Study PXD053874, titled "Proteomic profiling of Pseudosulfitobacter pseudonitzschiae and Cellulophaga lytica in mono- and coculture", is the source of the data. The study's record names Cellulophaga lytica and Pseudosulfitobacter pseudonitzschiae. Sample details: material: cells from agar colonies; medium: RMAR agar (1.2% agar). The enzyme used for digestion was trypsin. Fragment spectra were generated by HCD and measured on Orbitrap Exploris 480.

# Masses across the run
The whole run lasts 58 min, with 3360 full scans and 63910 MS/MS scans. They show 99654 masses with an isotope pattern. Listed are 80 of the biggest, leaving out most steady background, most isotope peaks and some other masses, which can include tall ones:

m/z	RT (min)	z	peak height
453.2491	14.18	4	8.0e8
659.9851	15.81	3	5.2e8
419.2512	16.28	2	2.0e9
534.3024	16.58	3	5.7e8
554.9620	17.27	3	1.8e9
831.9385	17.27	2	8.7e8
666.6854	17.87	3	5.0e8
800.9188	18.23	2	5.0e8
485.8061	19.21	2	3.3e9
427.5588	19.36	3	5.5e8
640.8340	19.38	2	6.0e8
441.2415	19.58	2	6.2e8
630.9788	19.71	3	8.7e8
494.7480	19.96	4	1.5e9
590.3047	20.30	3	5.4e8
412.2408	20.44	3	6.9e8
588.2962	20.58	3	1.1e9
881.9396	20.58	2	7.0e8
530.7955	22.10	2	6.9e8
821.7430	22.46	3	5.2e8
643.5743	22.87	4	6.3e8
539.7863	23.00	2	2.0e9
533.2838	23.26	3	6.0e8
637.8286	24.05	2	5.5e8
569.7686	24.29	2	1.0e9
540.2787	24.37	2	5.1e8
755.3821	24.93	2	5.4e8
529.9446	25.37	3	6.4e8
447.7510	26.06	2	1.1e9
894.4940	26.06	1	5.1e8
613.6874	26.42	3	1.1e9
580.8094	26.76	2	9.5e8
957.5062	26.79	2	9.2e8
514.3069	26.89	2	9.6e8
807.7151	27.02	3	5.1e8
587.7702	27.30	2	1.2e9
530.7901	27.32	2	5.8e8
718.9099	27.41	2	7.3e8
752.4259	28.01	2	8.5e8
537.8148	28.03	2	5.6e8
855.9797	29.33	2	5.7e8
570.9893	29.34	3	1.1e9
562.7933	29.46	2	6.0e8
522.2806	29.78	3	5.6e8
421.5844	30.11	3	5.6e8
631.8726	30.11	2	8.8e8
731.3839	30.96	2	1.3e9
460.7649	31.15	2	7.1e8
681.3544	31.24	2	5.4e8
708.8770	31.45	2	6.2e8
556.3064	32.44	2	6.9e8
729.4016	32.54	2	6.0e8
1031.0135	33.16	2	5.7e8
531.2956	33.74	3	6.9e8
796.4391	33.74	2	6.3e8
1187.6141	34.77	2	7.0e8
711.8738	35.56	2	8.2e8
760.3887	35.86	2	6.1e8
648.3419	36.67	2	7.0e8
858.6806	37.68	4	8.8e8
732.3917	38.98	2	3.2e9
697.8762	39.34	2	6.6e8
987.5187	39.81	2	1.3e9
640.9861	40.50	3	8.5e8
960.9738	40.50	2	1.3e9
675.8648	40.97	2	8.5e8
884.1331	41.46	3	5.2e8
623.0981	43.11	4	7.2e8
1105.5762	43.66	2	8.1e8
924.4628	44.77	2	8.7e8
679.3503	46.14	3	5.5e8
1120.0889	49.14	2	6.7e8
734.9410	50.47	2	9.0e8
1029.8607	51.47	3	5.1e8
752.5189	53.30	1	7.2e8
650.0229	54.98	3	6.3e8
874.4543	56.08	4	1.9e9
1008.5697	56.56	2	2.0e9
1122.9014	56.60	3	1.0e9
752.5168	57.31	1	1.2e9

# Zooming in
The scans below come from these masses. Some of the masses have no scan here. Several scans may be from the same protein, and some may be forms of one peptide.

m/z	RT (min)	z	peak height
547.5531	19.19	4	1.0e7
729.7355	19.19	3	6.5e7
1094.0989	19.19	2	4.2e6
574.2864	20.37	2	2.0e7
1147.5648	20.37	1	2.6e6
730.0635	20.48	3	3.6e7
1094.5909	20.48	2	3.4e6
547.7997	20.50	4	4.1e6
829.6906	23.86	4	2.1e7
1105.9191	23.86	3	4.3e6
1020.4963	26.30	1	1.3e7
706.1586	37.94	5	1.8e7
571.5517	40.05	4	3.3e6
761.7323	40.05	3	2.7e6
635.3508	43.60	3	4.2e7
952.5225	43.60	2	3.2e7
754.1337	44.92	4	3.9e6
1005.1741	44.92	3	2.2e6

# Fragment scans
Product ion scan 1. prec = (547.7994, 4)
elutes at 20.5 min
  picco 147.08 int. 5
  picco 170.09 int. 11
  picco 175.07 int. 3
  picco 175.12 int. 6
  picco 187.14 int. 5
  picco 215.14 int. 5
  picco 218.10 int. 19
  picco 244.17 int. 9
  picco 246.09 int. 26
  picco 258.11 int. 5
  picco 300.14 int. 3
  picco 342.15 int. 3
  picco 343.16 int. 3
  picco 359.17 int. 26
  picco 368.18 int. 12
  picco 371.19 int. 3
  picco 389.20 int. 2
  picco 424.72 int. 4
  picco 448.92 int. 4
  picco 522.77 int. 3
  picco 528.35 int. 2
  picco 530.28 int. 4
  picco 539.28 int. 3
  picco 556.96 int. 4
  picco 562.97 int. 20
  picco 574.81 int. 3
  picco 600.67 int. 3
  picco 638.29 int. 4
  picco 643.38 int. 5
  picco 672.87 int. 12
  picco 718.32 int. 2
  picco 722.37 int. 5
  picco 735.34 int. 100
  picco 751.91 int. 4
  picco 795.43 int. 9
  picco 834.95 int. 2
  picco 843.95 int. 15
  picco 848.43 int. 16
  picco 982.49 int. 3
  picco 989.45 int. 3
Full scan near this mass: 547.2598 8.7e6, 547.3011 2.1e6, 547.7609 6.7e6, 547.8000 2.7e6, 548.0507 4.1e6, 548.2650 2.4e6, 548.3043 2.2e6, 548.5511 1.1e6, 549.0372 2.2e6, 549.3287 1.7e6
Match: SSTIIPSGTPVHRPN(+0.98)GQTLPK 85% / none of these 15%
From: fumarylacetoacetase (Celly_2655, F0R9X7)
What each peak is:
244.17 → y2
643.38 → y6
574.81 → y10(2+)
672.87 → y12(2+)
448.92 → y12(3+)
751.91 → y14(2+)
795.43 → y15(2+)
843.95 → y16(2+)
562.97 → y16(3+)
600.67 → y17(3+)
175.07 → b2
389.20 → b4
834.95 → y16-H2O(2+)
258.11 → b3-H2O
371.19 → b4-H2O
147.08 → a2
539.28 → internal PSGTPV

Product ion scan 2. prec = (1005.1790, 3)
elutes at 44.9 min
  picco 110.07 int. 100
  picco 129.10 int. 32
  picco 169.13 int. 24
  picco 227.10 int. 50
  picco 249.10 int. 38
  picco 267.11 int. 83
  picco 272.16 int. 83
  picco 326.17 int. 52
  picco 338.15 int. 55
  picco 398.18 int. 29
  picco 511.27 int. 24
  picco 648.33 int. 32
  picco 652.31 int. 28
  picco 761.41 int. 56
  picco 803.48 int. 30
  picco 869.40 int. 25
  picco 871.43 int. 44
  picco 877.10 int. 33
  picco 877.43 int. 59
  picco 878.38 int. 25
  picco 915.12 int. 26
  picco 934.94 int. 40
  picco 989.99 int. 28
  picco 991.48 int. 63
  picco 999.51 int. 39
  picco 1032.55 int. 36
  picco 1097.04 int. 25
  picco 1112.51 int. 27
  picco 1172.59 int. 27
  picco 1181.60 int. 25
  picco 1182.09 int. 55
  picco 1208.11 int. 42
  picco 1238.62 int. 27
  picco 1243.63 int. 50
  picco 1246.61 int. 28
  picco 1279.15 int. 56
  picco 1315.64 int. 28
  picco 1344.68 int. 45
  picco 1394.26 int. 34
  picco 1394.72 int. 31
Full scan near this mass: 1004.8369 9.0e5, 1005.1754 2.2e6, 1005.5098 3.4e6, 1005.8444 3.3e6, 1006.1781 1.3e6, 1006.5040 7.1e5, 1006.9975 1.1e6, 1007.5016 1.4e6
Match: EHATNVGTMFRDPNNALLPNWLHIPVG 90%
From: fumarylacetoacetase (Celly_2655, F0R9X7)
What each peak is:
272.16 → y3
1181.60 → y21(2+)
267.11 → b2
338.15 → b3
652.31 → b6
934.94 → b17(2+)
991.48 → b18(2+)
1097.04 → b20(2+)
1246.61 → b22(2+)
1172.59 → y21-H2O(2+)
1279.15 → y23-H2O(2+)
249.10 → b2-H2O
869.40 → b16-H2O(2+)
999.51 → prec-NH3(3+)
398.18 → internal PNW
648.33 → internal PNWLH
761.41 → internal PNWLHI
110.07 → imm H
1182.09 → y21(2+) iso1

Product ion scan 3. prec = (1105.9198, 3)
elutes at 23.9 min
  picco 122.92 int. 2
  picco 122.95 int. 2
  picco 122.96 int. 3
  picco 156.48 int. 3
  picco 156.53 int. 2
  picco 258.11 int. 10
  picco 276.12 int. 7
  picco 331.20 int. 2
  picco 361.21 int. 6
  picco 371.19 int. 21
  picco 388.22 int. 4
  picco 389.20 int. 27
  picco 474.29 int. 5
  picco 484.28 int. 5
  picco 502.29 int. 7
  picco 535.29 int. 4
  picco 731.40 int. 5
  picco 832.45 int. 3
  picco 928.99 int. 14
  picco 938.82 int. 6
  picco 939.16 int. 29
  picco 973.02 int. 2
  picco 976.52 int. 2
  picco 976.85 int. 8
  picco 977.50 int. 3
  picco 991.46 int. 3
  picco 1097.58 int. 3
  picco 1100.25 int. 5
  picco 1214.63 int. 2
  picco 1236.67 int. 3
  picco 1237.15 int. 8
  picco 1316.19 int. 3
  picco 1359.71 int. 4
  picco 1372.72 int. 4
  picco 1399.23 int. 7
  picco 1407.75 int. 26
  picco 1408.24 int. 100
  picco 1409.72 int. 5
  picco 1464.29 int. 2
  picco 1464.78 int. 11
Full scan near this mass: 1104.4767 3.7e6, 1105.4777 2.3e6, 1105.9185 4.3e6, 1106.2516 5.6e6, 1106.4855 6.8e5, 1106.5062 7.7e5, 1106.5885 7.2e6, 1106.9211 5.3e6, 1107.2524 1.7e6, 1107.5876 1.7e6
Compared with scan 1, this peptide measures about 1127.57 Da heavier. Shared peaks include scan 1's b4. Moved by the same mass, divided by the ion's charge: scan 1's y12(2+) to 1236.67 (y23(2+) here), y16(2+) to 1407.75 (y27(2+) here).
Match: SSTIIPSGTPVHRPNGQTLPKGEETPVFGPSK 90%
From: fumarylacetoacetase (Celly_2655, F0R9X7)
What each peak is:
331.20 → y3
388.22 → y4
535.29 → y5
731.40 → y7
832.45 → y8
1372.72 → y13
1236.67 → y23(2+)
1407.75 → y27(2+)
1464.29 → y28(2+)
276.12 → b3
389.20 → b4
502.29 → b5
1464.78 → b28(2+)
1399.23 → y27-NH3(2+)
258.11 → b3-H2O
371.19 → b4-H2O
484.28 → b5-H2O
361.21 → a4
474.29 → a5
1100.25 → prec-NH3(3+)

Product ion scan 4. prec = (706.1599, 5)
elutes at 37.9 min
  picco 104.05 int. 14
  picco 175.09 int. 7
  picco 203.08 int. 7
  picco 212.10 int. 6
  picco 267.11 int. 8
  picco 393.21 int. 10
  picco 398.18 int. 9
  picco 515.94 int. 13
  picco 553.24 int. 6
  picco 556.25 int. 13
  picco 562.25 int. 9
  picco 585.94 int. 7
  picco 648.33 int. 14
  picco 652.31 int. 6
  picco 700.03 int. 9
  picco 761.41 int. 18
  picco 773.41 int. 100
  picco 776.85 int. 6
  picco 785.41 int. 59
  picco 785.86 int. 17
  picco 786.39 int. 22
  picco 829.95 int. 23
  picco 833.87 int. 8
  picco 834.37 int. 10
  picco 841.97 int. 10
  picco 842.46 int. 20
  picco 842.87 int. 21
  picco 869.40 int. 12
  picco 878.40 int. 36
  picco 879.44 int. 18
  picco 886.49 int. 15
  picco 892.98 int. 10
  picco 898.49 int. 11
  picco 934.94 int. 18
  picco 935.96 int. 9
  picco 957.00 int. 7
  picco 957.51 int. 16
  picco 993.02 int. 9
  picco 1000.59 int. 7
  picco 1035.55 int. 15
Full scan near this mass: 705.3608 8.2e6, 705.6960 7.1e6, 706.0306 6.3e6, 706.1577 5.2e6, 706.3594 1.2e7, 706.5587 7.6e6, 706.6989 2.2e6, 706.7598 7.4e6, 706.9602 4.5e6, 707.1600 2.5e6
Compared with scan 2, this peptide measures about 513.25 Da heavier. The peaks in common include scan 2's b2, b6 and b17(2+). Shifted by that mass: scan 2's y3 to 785.41 (y7 here).
Match: EHATNVGTMFRDPNNALLPNWLHIPVGYHGR 90%
From: fumarylacetoacetase (Celly_2655, F0R9X7)
What each peak is:
785.41 → y7
393.21 → y7(2+)
898.49 → y8
1035.55 → y9
773.41 → y13(2+)
515.94 → y13(3+)
829.95 → y14(2+)
886.49 → y15(2+)
267.11 → b2
553.24 → b5
652.31 → b6
785.86 → b14(2+)
562.25 → b15(3+)
878.40 → b16(2+)
585.94 → b16(3+)
934.94 → b17(2+)
776.85 → b14-H2O(2+)
833.87 → b15-H2O(2+)
834.37 → b15-NH3(2+)
869.40 → b16-H2O(2+)
212.10 → internal PN
398.18 → internal PNW
648.33 → internal PNWLH
761.41 → internal PNWLHI
104.05 → imm M

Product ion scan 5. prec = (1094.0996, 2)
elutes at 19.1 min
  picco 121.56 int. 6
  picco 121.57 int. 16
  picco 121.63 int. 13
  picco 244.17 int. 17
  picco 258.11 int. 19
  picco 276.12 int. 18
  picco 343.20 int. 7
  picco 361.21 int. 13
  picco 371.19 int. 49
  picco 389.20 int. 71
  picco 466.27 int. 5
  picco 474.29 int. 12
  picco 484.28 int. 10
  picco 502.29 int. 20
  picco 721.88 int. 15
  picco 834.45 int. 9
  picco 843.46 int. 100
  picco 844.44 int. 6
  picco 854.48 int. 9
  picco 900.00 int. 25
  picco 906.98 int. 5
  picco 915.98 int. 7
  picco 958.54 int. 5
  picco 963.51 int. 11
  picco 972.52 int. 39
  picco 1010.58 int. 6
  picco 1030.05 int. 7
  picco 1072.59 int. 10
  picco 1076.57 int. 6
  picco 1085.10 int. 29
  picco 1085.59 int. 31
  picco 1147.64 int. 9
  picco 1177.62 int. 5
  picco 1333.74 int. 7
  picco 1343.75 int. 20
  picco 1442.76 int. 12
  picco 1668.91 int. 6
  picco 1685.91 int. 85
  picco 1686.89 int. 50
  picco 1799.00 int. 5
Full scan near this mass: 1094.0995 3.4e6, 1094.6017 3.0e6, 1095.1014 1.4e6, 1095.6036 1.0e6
Compared with scan 1, the neutral mass is about 0.98 Da lighter. The peaks in common include that scan's b4 and y2. Shifted by that mass, divided by the ion's charge: that scan's y16(2+) to 843.46.
Match: SSTIIPSGTPVHRPNGQTLPK 90%
From: fumarylacetoacetase (Celly_2655, F0R9X7)
What each peak is:
244.17 → y2
854.48 → y8
1010.58 → y9
1147.64 → y10
1343.75 → y12
1685.91 → y16
843.46 → y16(2+)
1799.00 → y17
900.00 → y17(2+)
276.12 → b3
389.20 → b4
502.29 → b5
844.44 → b9
1177.62 → b12
1333.74 → b13
915.98 → b18(2+)
972.52 → b19(2+)
834.45 → y16-H2O(2+)
258.11 → b3-H2O
371.19 → b4-H2O
484.28 → b5-H2O
906.98 → b18-H2O(2+)
963.51 → b19-H2O(2+)
361.21 → a4
474.29 → a5
1085.10 → prec-H2O(2+)
1085.59 → prec-NH3(2+)
343.20 → internal QTL

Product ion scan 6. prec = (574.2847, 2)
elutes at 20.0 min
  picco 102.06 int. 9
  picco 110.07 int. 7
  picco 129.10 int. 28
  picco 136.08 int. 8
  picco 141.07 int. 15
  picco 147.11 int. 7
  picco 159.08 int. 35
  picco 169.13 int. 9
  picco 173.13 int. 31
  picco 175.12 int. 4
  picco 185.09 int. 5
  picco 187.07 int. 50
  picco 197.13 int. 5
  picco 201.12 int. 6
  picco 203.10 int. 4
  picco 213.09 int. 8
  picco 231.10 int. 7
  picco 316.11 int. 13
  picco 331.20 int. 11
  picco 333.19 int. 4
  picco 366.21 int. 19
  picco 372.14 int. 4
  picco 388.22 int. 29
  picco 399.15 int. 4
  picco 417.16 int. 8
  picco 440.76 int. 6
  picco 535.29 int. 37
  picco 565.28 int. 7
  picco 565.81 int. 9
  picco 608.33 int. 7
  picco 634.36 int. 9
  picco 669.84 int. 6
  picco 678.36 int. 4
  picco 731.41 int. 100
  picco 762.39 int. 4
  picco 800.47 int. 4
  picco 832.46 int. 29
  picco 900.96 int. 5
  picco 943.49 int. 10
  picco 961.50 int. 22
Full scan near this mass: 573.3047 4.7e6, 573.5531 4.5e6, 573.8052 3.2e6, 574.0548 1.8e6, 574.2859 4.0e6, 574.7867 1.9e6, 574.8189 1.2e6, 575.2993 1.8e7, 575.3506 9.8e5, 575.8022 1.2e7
Relative to scan 3, the neutral mass is about 2168.18 Da lighter. The peaks in common include scan 3's y3, y4, y5, y7 and y8.
Match: GEETPVFGPSK 99%
From: fumarylacetoacetase (Celly_2655, F0R9X7)
What each peak is:
147.11 → y1
331.20 → y3
388.22 → y4
535.29 → y5
634.36 → y6
731.41 → y7
366.21 → y7(2+)
832.46 → y8
961.50 → y9
187.07 → b2
316.11 → b3
417.16 → b4
129.10 → y1-H2O
943.49 → y9-H2O
399.15 → b4-H2O
159.08 → a2
565.28 → prec-H2O(2+)
169.13 → internal PV-CO
185.09 → internal PS
197.13 → internal PV
203.10 → internal ET-CO
213.09 → internal ET-H2O
231.10 → internal ET
102.06 → imm E

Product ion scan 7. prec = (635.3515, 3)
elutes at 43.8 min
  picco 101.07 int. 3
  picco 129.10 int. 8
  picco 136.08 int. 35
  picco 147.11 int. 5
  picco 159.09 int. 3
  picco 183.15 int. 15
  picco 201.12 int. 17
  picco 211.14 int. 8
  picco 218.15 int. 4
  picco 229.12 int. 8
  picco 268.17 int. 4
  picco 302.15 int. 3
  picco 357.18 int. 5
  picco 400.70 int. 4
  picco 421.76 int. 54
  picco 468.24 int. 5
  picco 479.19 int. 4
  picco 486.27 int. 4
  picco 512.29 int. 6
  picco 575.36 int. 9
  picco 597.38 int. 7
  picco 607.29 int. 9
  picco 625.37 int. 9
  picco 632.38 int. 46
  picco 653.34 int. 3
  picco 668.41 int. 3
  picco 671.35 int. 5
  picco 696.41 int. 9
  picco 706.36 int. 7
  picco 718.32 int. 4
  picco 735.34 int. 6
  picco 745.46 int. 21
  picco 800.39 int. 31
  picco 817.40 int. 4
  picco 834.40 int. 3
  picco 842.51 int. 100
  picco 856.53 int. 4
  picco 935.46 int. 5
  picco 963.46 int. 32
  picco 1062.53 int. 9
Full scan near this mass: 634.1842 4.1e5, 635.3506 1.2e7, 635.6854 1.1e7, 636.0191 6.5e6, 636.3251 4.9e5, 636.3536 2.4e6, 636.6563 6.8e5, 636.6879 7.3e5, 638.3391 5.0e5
Match: DIQKWEYVPLGPFLAK 99%
From: fumarylacetoacetase (Celly_2655, F0R9X7)
What each peak is:
147.11 → y1
218.15 → y2
575.36 → y5
632.38 → y6
745.46 → y7
842.51 → y8
421.76 → y8(2+)
229.12 → b2
357.18 → b3
671.35 → b5
800.39 → b6
400.70 → b6(2+)
963.46 → b7
1062.53 → b8
129.10 → y1-H2O
653.34 → b5-H2O
201.12 → a2
935.46 → a7
183.15 → internal PL-CO
211.14 → internal PL
268.17 → internal PLG
302.15 → internal GPF
479.19 → internal WEY
512.29 → internal PLGPF
607.29 → internal KWEY
625.37 → internal PLGPFL
101.07 → imm Q
136.08 → imm Y
159.09 → imm W

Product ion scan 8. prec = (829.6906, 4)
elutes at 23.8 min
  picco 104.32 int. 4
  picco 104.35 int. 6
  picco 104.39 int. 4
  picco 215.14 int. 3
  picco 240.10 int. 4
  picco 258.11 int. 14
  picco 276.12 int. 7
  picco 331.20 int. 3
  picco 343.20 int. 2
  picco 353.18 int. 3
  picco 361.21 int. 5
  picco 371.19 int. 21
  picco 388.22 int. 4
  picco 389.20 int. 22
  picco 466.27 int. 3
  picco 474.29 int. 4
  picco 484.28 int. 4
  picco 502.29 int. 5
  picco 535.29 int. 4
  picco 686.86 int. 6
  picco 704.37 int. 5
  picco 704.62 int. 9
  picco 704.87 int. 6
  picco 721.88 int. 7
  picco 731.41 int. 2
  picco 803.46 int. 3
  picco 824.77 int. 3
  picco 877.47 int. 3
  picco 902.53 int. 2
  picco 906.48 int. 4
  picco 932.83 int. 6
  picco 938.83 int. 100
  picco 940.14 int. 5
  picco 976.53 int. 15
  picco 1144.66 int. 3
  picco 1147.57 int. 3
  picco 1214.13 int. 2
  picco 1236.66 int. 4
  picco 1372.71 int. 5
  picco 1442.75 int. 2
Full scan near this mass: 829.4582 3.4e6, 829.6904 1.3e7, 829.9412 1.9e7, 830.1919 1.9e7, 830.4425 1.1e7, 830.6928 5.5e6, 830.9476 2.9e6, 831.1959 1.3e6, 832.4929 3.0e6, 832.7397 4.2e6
The same neutral mass as scan 3, in a different charge state and at about the same time. The peaks in common include scan 3's b4, b5, y3, y4, y5, y7, y13 and y23(2+).
Match: SSTIIPSGTPVHRPNGQTLPKGEETPVFGPSK 90%
From: fumarylacetoacetase (Celly_2655, F0R9X7)
What each peak is:
331.20 → y3
388.22 → y4
535.29 → y5
731.41 → y7
1147.57 → y11
1372.71 → y13
686.86 → y13(2+)
1236.66 → y23(2+)
824.77 → y23(3+)
877.47 → y25(3+)
906.48 → y26(3+)
938.83 → y27(3+)
976.53 → y28(3+)
276.12 → b3
389.20 → b4
502.29 → b5
258.11 → b3-H2O
371.19 → b4-H2O
484.28 → b5-H2O
361.21 → a4
474.29 → a5
215.14 → internal TI
343.20 → internal QTL

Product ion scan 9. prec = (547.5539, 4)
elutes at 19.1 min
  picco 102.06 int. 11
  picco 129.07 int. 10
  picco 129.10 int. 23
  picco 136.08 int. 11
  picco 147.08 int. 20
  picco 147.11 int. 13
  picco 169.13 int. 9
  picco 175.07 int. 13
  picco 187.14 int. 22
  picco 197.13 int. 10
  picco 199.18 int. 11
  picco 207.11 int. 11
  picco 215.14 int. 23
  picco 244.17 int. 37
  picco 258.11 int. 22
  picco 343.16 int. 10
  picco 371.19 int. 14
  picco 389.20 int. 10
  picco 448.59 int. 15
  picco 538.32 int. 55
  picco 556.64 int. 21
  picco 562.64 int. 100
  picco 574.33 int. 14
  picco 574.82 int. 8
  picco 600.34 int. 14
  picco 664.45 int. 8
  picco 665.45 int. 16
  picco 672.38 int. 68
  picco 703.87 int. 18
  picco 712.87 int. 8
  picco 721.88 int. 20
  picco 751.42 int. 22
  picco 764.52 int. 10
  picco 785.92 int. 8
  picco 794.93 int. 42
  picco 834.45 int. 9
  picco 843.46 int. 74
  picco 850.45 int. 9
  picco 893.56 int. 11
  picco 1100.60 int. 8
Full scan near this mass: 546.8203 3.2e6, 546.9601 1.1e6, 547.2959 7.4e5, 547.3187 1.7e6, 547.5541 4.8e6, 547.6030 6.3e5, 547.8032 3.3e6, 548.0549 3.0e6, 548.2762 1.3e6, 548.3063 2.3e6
The same neutral mass as scan 5, in a different charge state and at about the same time. Shared peaks include that scan's b4, y2 and y16(2+).
Match: SSTIIPSGTPVHRPNGQTLPK 90%
From: fumarylacetoacetase (Celly_2655, F0R9X7)
What each peak is:
147.11 → y1
244.17 → y2
672.38 → y12(2+)
448.59 → y12(3+)
751.42 → y14(2+)
794.93 → y15(2+)
843.46 → y16(2+)
562.64 → y16(3+)
600.34 → y17(3+)
175.07 → b2
389.20 → b4
129.10 → y1-H2O
785.92 → y15-H2O(2+)
834.45 → y16-H2O(2+)
258.11 → b3-H2O
371.19 → b4-H2O
147.08 → a2
169.13 → internal PV-CO
187.14 → internal TI-CO
197.13 → internal PV
215.14 → internal TI
343.16 → internal PSGT

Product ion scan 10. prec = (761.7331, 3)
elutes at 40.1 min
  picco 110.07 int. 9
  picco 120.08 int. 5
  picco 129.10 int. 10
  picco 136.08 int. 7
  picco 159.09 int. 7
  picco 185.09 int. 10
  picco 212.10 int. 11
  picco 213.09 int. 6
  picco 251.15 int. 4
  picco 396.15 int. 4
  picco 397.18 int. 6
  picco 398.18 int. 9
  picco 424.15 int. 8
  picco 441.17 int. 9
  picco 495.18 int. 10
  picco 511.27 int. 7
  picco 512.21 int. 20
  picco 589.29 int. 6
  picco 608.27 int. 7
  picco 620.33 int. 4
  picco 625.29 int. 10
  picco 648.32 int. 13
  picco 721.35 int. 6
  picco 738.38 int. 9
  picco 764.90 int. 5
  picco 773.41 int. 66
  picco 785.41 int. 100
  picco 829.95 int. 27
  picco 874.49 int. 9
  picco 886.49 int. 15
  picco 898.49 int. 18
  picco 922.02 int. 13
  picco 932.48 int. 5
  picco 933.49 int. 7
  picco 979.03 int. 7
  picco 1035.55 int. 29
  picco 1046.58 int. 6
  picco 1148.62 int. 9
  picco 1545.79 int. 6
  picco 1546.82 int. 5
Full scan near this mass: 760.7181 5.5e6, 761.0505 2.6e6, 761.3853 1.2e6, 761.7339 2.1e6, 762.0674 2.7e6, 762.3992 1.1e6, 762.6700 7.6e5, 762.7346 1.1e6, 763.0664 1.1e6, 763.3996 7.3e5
Compared with scan 4, this peptide measures about 1243.59 Da lighter. The peaks in common include that scan's y7, y8, y9, y13(2+), y14(2+) and y15(2+).
Match: DPNNALLPNWLHIPVGYHGR 99%
From: fumarylacetoacetase (Celly_2655, F0R9X7)
What each peak is:
589.29 → y5
785.41 → y7
898.49 → y8
1035.55 → y9
1148.62 → y10
773.41 → y13(2+)
829.95 → y14(2+)
886.49 → y15(2+)
922.02 → y16(2+)
979.03 → y17(2+)
213.09 → b2
441.17 → b4
512.21 → b5
625.29 → b6
738.38 → b7
764.90 → y13-NH3(2+)
424.15 → b4-NH3
495.18 → b5-NH3
608.27 → b6-NH3
721.35 → b7-NH3
185.09 → a2
212.10 → internal PN
251.15 → internal LH
397.18 → internal PNNA
398.18 → internal PNW
511.27 → internal LPNW
648.32 → internal PNWLH
110.07 → imm H
136.08 → imm Y
159.09 → imm W

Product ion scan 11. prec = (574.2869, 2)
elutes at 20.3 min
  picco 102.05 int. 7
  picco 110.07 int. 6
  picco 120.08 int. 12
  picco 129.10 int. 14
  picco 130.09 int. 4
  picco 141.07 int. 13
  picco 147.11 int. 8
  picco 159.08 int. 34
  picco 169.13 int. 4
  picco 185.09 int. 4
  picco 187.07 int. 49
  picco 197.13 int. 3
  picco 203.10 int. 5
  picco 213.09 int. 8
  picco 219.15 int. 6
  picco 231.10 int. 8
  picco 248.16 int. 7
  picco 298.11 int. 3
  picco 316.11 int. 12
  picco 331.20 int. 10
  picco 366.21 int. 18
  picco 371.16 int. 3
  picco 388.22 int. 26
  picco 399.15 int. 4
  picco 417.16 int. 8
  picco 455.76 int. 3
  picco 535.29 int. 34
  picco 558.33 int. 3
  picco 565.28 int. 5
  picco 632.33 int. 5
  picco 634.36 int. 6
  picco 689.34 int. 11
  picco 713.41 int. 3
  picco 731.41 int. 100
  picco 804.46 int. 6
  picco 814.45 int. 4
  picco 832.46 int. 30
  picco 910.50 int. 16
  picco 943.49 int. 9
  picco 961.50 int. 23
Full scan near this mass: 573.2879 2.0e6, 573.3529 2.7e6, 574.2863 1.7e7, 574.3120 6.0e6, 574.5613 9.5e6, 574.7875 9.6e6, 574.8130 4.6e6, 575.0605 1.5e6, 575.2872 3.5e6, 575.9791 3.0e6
Same precursor as scan 6 and at about the same time. Recurring here: that scan's y3, y4, y5, y6, y7, y7(2+), y8 and y9.
Match: GEETPVFGPSK 99%
From: fumarylacetoacetase (Celly_2655, F0R9X7)
What each peak is:
147.11 → y1
331.20 → y3
388.22 → y4
535.29 → y5
634.36 → y6
731.41 → y7
366.21 → y7(2+)
832.46 → y8
961.50 → y9
187.07 → b2
316.11 → b3
417.16 → b4
129.10 → y1-H2O
130.09 → y1-NH3
814.45 → y8-H2O
943.49 → y9-H2O
298.11 → b3-H2O
399.15 → b4-H2O
159.08 → a2
565.28 → prec-H2O(2+)
169.13 → internal PV-CO
185.09 → internal PS
197.13 → internal PV
203.10 → internal ET-CO
213.09 → internal ET-H2O
231.10 → internal ET
102.05 → imm E
120.08 → imm F

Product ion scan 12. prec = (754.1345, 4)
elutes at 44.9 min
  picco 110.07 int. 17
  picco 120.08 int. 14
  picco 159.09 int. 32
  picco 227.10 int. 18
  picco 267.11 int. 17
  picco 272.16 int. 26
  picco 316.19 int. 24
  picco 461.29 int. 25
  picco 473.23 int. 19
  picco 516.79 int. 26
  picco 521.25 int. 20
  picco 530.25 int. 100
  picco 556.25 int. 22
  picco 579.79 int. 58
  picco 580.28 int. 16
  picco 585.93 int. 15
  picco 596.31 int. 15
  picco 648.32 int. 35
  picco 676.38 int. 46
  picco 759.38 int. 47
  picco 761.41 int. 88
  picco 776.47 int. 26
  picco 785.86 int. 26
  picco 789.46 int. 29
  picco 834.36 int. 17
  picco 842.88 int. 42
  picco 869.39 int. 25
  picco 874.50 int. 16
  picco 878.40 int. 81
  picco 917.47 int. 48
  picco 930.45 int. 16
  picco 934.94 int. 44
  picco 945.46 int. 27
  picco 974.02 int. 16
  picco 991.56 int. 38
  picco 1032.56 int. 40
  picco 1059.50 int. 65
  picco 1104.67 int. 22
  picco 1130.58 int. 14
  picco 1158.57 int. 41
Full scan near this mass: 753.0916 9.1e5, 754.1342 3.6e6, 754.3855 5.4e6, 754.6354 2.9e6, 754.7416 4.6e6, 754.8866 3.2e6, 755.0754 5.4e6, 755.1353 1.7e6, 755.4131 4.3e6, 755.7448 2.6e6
The same neutral mass as scan 2, in a different charge state and at about the same time. Shared peaks include scan 2's b2, b17(2+) and y3.
Match: EHATNVGTMFRDPNNALLPNWLHIPVG 90%
From: fumarylacetoacetase (Celly_2655, F0R9X7)
What each peak is:
272.16 → y3
1032.56 → y9
516.79 → y9(2+)
267.11 → b2
785.86 → b14(2+)
842.88 → b15(2+)
878.40 → b16(2+)
585.93 → b16(3+)
934.94 → b17(2+)
834.36 → b15-NH3(2+)
869.39 → b16-H2O(2+)
461.29 → internal LHIP
648.32 → internal PNWLH
761.41 → internal PNWLHI
110.07 → imm H
120.08 → imm F
159.09 → imm W

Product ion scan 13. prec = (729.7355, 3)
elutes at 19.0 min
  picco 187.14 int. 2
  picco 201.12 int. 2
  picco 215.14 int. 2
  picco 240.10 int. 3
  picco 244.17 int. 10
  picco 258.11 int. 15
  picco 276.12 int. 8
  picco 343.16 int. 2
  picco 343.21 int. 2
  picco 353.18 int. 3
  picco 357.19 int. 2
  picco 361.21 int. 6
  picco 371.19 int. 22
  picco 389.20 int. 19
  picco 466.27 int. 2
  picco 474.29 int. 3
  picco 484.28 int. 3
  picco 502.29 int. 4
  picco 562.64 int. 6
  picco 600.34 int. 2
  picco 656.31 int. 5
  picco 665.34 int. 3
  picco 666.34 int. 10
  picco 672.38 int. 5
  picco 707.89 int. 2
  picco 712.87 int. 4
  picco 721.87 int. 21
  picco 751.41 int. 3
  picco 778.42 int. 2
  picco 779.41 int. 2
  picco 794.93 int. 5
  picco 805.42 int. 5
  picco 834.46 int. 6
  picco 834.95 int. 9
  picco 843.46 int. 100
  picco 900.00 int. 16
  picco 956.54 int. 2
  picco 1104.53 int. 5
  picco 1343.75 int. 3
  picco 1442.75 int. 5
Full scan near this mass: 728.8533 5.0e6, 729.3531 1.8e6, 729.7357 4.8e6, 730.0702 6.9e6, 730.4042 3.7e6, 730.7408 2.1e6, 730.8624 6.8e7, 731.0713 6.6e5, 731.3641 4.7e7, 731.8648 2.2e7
The same neutral mass as scan 5, in a different charge state and at about the same time. The peaks in common include scan 5's b3, b4, b5, y2, y12, y16(2+) and y17(2+).
Match: SSTIIPSGTPVHRPNGQTLPK 90%
From: fumarylacetoacetase (Celly_2655, F0R9X7)
What each peak is:
244.17 → y2
1343.75 → y12
672.38 → y12(2+)
751.41 → y14(2+)
794.93 → y15(2+)
843.46 → y16(2+)
900.00 → y17(2+)
956.54 → y18(2+)
276.12 → b3
389.20 → b4
502.29 → b5
834.46 → y16-H2O(2+)
834.95 → y16-NH3(2+)
258.11 → b3-H2O
371.19 → b4-H2O
484.28 → b5-H2O
361.21 → a4
474.29 → a5
187.14 → internal TI-CO
215.14 → internal TI
343.16 → internal PSGT

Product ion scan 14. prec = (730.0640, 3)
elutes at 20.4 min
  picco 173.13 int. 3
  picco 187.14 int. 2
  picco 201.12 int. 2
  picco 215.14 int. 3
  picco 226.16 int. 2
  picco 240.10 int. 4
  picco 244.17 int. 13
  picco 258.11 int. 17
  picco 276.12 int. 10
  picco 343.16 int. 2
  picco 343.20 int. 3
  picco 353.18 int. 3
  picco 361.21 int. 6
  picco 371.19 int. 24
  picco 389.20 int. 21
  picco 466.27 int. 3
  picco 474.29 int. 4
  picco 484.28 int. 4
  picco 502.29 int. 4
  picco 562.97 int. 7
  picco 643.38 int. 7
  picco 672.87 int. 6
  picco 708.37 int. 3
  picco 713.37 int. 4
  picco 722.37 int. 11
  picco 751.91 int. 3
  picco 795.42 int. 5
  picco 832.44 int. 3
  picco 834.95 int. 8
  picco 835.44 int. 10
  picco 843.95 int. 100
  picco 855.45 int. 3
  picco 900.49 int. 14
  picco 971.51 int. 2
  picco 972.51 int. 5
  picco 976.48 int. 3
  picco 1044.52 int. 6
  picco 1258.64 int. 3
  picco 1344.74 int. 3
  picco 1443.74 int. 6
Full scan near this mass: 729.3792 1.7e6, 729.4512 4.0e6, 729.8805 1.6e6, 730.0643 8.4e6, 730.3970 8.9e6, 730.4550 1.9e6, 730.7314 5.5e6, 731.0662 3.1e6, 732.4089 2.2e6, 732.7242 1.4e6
The same neutral mass as scan 1, at another charge and at about the same time. Recurring here: scan 1's b4, y2, y6, y12(2+), y14(2+), y15(2+) and y16(2+).
Match: SSTIIPSGTPVHRPN(+0.98)GQTLPK 90%
From: fumarylacetoacetase (Celly_2655, F0R9X7)
What each peak is:
244.17 → y2
643.38 → y6
855.45 → y8
1344.74 → y12
672.87 → y12(2+)
751.91 → y14(2+)
795.42 → y15(2+)
843.95 → y16(2+)
900.49 → y17(2+)
276.12 → b3
389.20 → b4
502.29 → b5
226.16 → y2-H2O
834.95 → y16-H2O(2+)
835.44 → y16-NH3(2+)
258.11 → b3-H2O
371.19 → b4-H2O
484.28 → b5-H2O
361.21 → a4
474.29 → a5
187.14 → internal TI-CO
215.14 → internal TI
343.16 → internal PSGT
343.20 → internal QTL

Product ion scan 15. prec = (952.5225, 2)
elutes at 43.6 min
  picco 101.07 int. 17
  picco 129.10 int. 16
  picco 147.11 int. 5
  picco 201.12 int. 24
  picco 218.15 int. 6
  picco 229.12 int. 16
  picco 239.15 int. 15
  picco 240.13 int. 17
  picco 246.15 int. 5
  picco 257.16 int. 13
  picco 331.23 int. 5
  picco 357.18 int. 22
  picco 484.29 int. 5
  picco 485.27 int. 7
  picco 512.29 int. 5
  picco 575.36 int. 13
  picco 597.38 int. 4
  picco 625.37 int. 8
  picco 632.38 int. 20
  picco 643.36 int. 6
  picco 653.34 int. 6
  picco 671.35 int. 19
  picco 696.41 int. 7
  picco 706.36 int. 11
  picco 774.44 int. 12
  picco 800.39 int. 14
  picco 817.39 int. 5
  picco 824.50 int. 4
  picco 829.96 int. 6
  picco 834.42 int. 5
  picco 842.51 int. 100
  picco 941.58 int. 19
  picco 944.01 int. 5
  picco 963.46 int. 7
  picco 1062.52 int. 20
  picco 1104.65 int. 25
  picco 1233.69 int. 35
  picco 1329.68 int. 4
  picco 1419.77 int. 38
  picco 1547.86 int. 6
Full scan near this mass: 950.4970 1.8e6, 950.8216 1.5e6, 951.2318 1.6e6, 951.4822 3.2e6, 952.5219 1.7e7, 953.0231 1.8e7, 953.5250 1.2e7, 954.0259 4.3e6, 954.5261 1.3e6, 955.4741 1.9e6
Same neutral mass as scan 7, in a different charge state and at about the same time. Shared peaks include that scan's b6, b7, b8, y1, y2, y5, y6 and y8.
Match: DIQKWEYVPLGPFLAK 99%
From: fumarylacetoacetase (Celly_2655, F0R9X7)
What each peak is:
147.11 → y1
218.15 → y2
331.23 → y3
575.36 → y5
632.38 → y6
842.51 → y8
941.58 → y9
1104.65 → y10
1233.69 → y11
1419.77 → y12
1547.86 → y13
774.44 → y13(2+)
229.12 → b2
357.18 → b3
485.27 → b4
671.35 → b5
800.39 → b6
963.46 → b7
1062.52 → b8
1329.68 → b11
129.10 → y1-H2O
829.96 → y14-NH3(2+)
653.34 → b5-H2O
201.12 → a2
643.36 → a5
944.01 → prec-NH3(2+)
257.16 → internal QK
512.29 → internal PLGPF
625.37 → internal PLGPFL
101.07 → imm Q

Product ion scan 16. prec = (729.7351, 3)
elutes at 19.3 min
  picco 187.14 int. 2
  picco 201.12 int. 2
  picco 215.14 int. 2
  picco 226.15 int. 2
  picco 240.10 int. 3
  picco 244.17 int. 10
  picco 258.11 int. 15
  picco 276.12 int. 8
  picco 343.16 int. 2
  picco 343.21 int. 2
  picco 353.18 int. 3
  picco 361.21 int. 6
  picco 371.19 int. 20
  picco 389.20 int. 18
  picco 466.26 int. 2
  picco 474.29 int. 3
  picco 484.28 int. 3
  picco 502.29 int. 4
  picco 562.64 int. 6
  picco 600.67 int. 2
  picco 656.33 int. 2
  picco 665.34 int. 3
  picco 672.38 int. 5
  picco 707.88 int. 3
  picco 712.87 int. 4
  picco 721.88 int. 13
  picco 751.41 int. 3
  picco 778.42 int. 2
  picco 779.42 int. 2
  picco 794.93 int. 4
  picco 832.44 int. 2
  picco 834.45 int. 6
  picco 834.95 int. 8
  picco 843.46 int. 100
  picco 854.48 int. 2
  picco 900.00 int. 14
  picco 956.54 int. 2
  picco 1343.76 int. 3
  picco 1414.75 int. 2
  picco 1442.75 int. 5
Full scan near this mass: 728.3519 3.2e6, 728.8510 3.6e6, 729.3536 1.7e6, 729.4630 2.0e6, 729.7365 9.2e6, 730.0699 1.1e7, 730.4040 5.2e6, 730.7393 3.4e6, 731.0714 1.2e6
Same neutral mass as scan 5, at another charge and at about the same time. Shared peaks include scan 5's b3, b4, b5, y2, y8, y12, y16(2+) and y17(2+).
Match: SSTIIPSGTPVHRPNGQTLPK 90%
From: fumarylacetoacetase (Celly_2655, F0R9X7)
What each peak is:
244.17 → y2
854.48 → y8
1343.76 → y12
672.38 → y12(2+)
751.41 → y14(2+)
794.93 → y15(2+)
843.46 → y16(2+)
900.00 → y17(2+)
956.54 → y18(2+)
276.12 → b3
389.20 → b4
502.29 → b5
226.15 → y2-H2O
834.45 → y16-H2O(2+)
834.95 → y16-NH3(2+)
258.11 → b3-H2O
371.19 → b4-H2O
484.28 → b5-H2O
361.21 → a4
474.29 → a5
187.14 → internal TI-CO
215.14 → internal TI
343.16 → internal PSGT

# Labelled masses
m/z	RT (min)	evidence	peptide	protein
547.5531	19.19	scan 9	SSTIIPSGTPVHRPNGQTLPK	fumarylacetoacetase (F0R9X7)
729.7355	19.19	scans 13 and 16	SSTIIPSGTPVHRPNGQTLPK	fumarylacetoacetase (F0R9X7)
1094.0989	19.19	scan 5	SSTIIPSGTPVHRPNGQTLPK	fumarylacetoacetase (F0R9X7)
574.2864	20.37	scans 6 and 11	GEETPVFGPSK	fumarylacetoacetase (F0R9X7)
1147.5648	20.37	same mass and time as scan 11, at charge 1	GEETPVFGPSK	fumarylacetoacetase (F0R9X7)
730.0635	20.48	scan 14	SSTIIPSGTPVHRPN(+0.98)GQTLPK	fumarylacetoacetase (F0R9X7)
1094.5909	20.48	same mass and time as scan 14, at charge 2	SSTIIPSGTPVHRPN(+0.98)GQTLPK	fumarylacetoacetase (F0R9X7)
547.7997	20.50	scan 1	SSTIIPSGTPVHRPN(+0.98)GQTLPK	fumarylacetoacetase (F0R9X7)
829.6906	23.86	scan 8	SSTIIPSGTPVHRPNGQTLPKGEETPVFGPSK	fumarylacetoacetase (F0R9X7)
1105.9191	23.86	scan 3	SSTIIPSGTPVHRPNGQTLPKGEETPVFGPSK	fumarylacetoacetase (F0R9X7)
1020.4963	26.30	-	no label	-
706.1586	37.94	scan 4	EHATNVGTMFRDPNNALLPNWLHIPVGYHGR	fumarylacetoacetase (F0R9X7)
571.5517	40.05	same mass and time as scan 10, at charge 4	DPNNALLPNWLHIPVGYHGR	fumarylacetoacetase (F0R9X7)
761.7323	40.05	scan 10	DPNNALLPNWLHIPVGYHGR	fumarylacetoacetase (F0R9X7)
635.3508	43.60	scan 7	DIQKWEYVPLGPFLAK	fumarylacetoacetase (F0R9X7)
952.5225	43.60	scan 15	DIQKWEYVPLGPFLAK	fumarylacetoacetase (F0R9X7)
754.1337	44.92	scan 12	EHATNVGTMFRDPNNALLPNWLHIPVG	fumarylacetoacetase (F0R9X7)
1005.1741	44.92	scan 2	EHATNVGTMFRDPNNALLPNWLHIPVG	fumarylacetoacetase (F0R9X7)

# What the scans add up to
- Scans 1, 2, 3, 4, 5, 6, 7, 8, 9, 10, 11, 12, 13, 14, 15 and 16: 7 peptides of fumarylacetoacetase (Celly_2655, F0R9X7). These scans cover residues 141-203 and 247-262 of its 427 residues.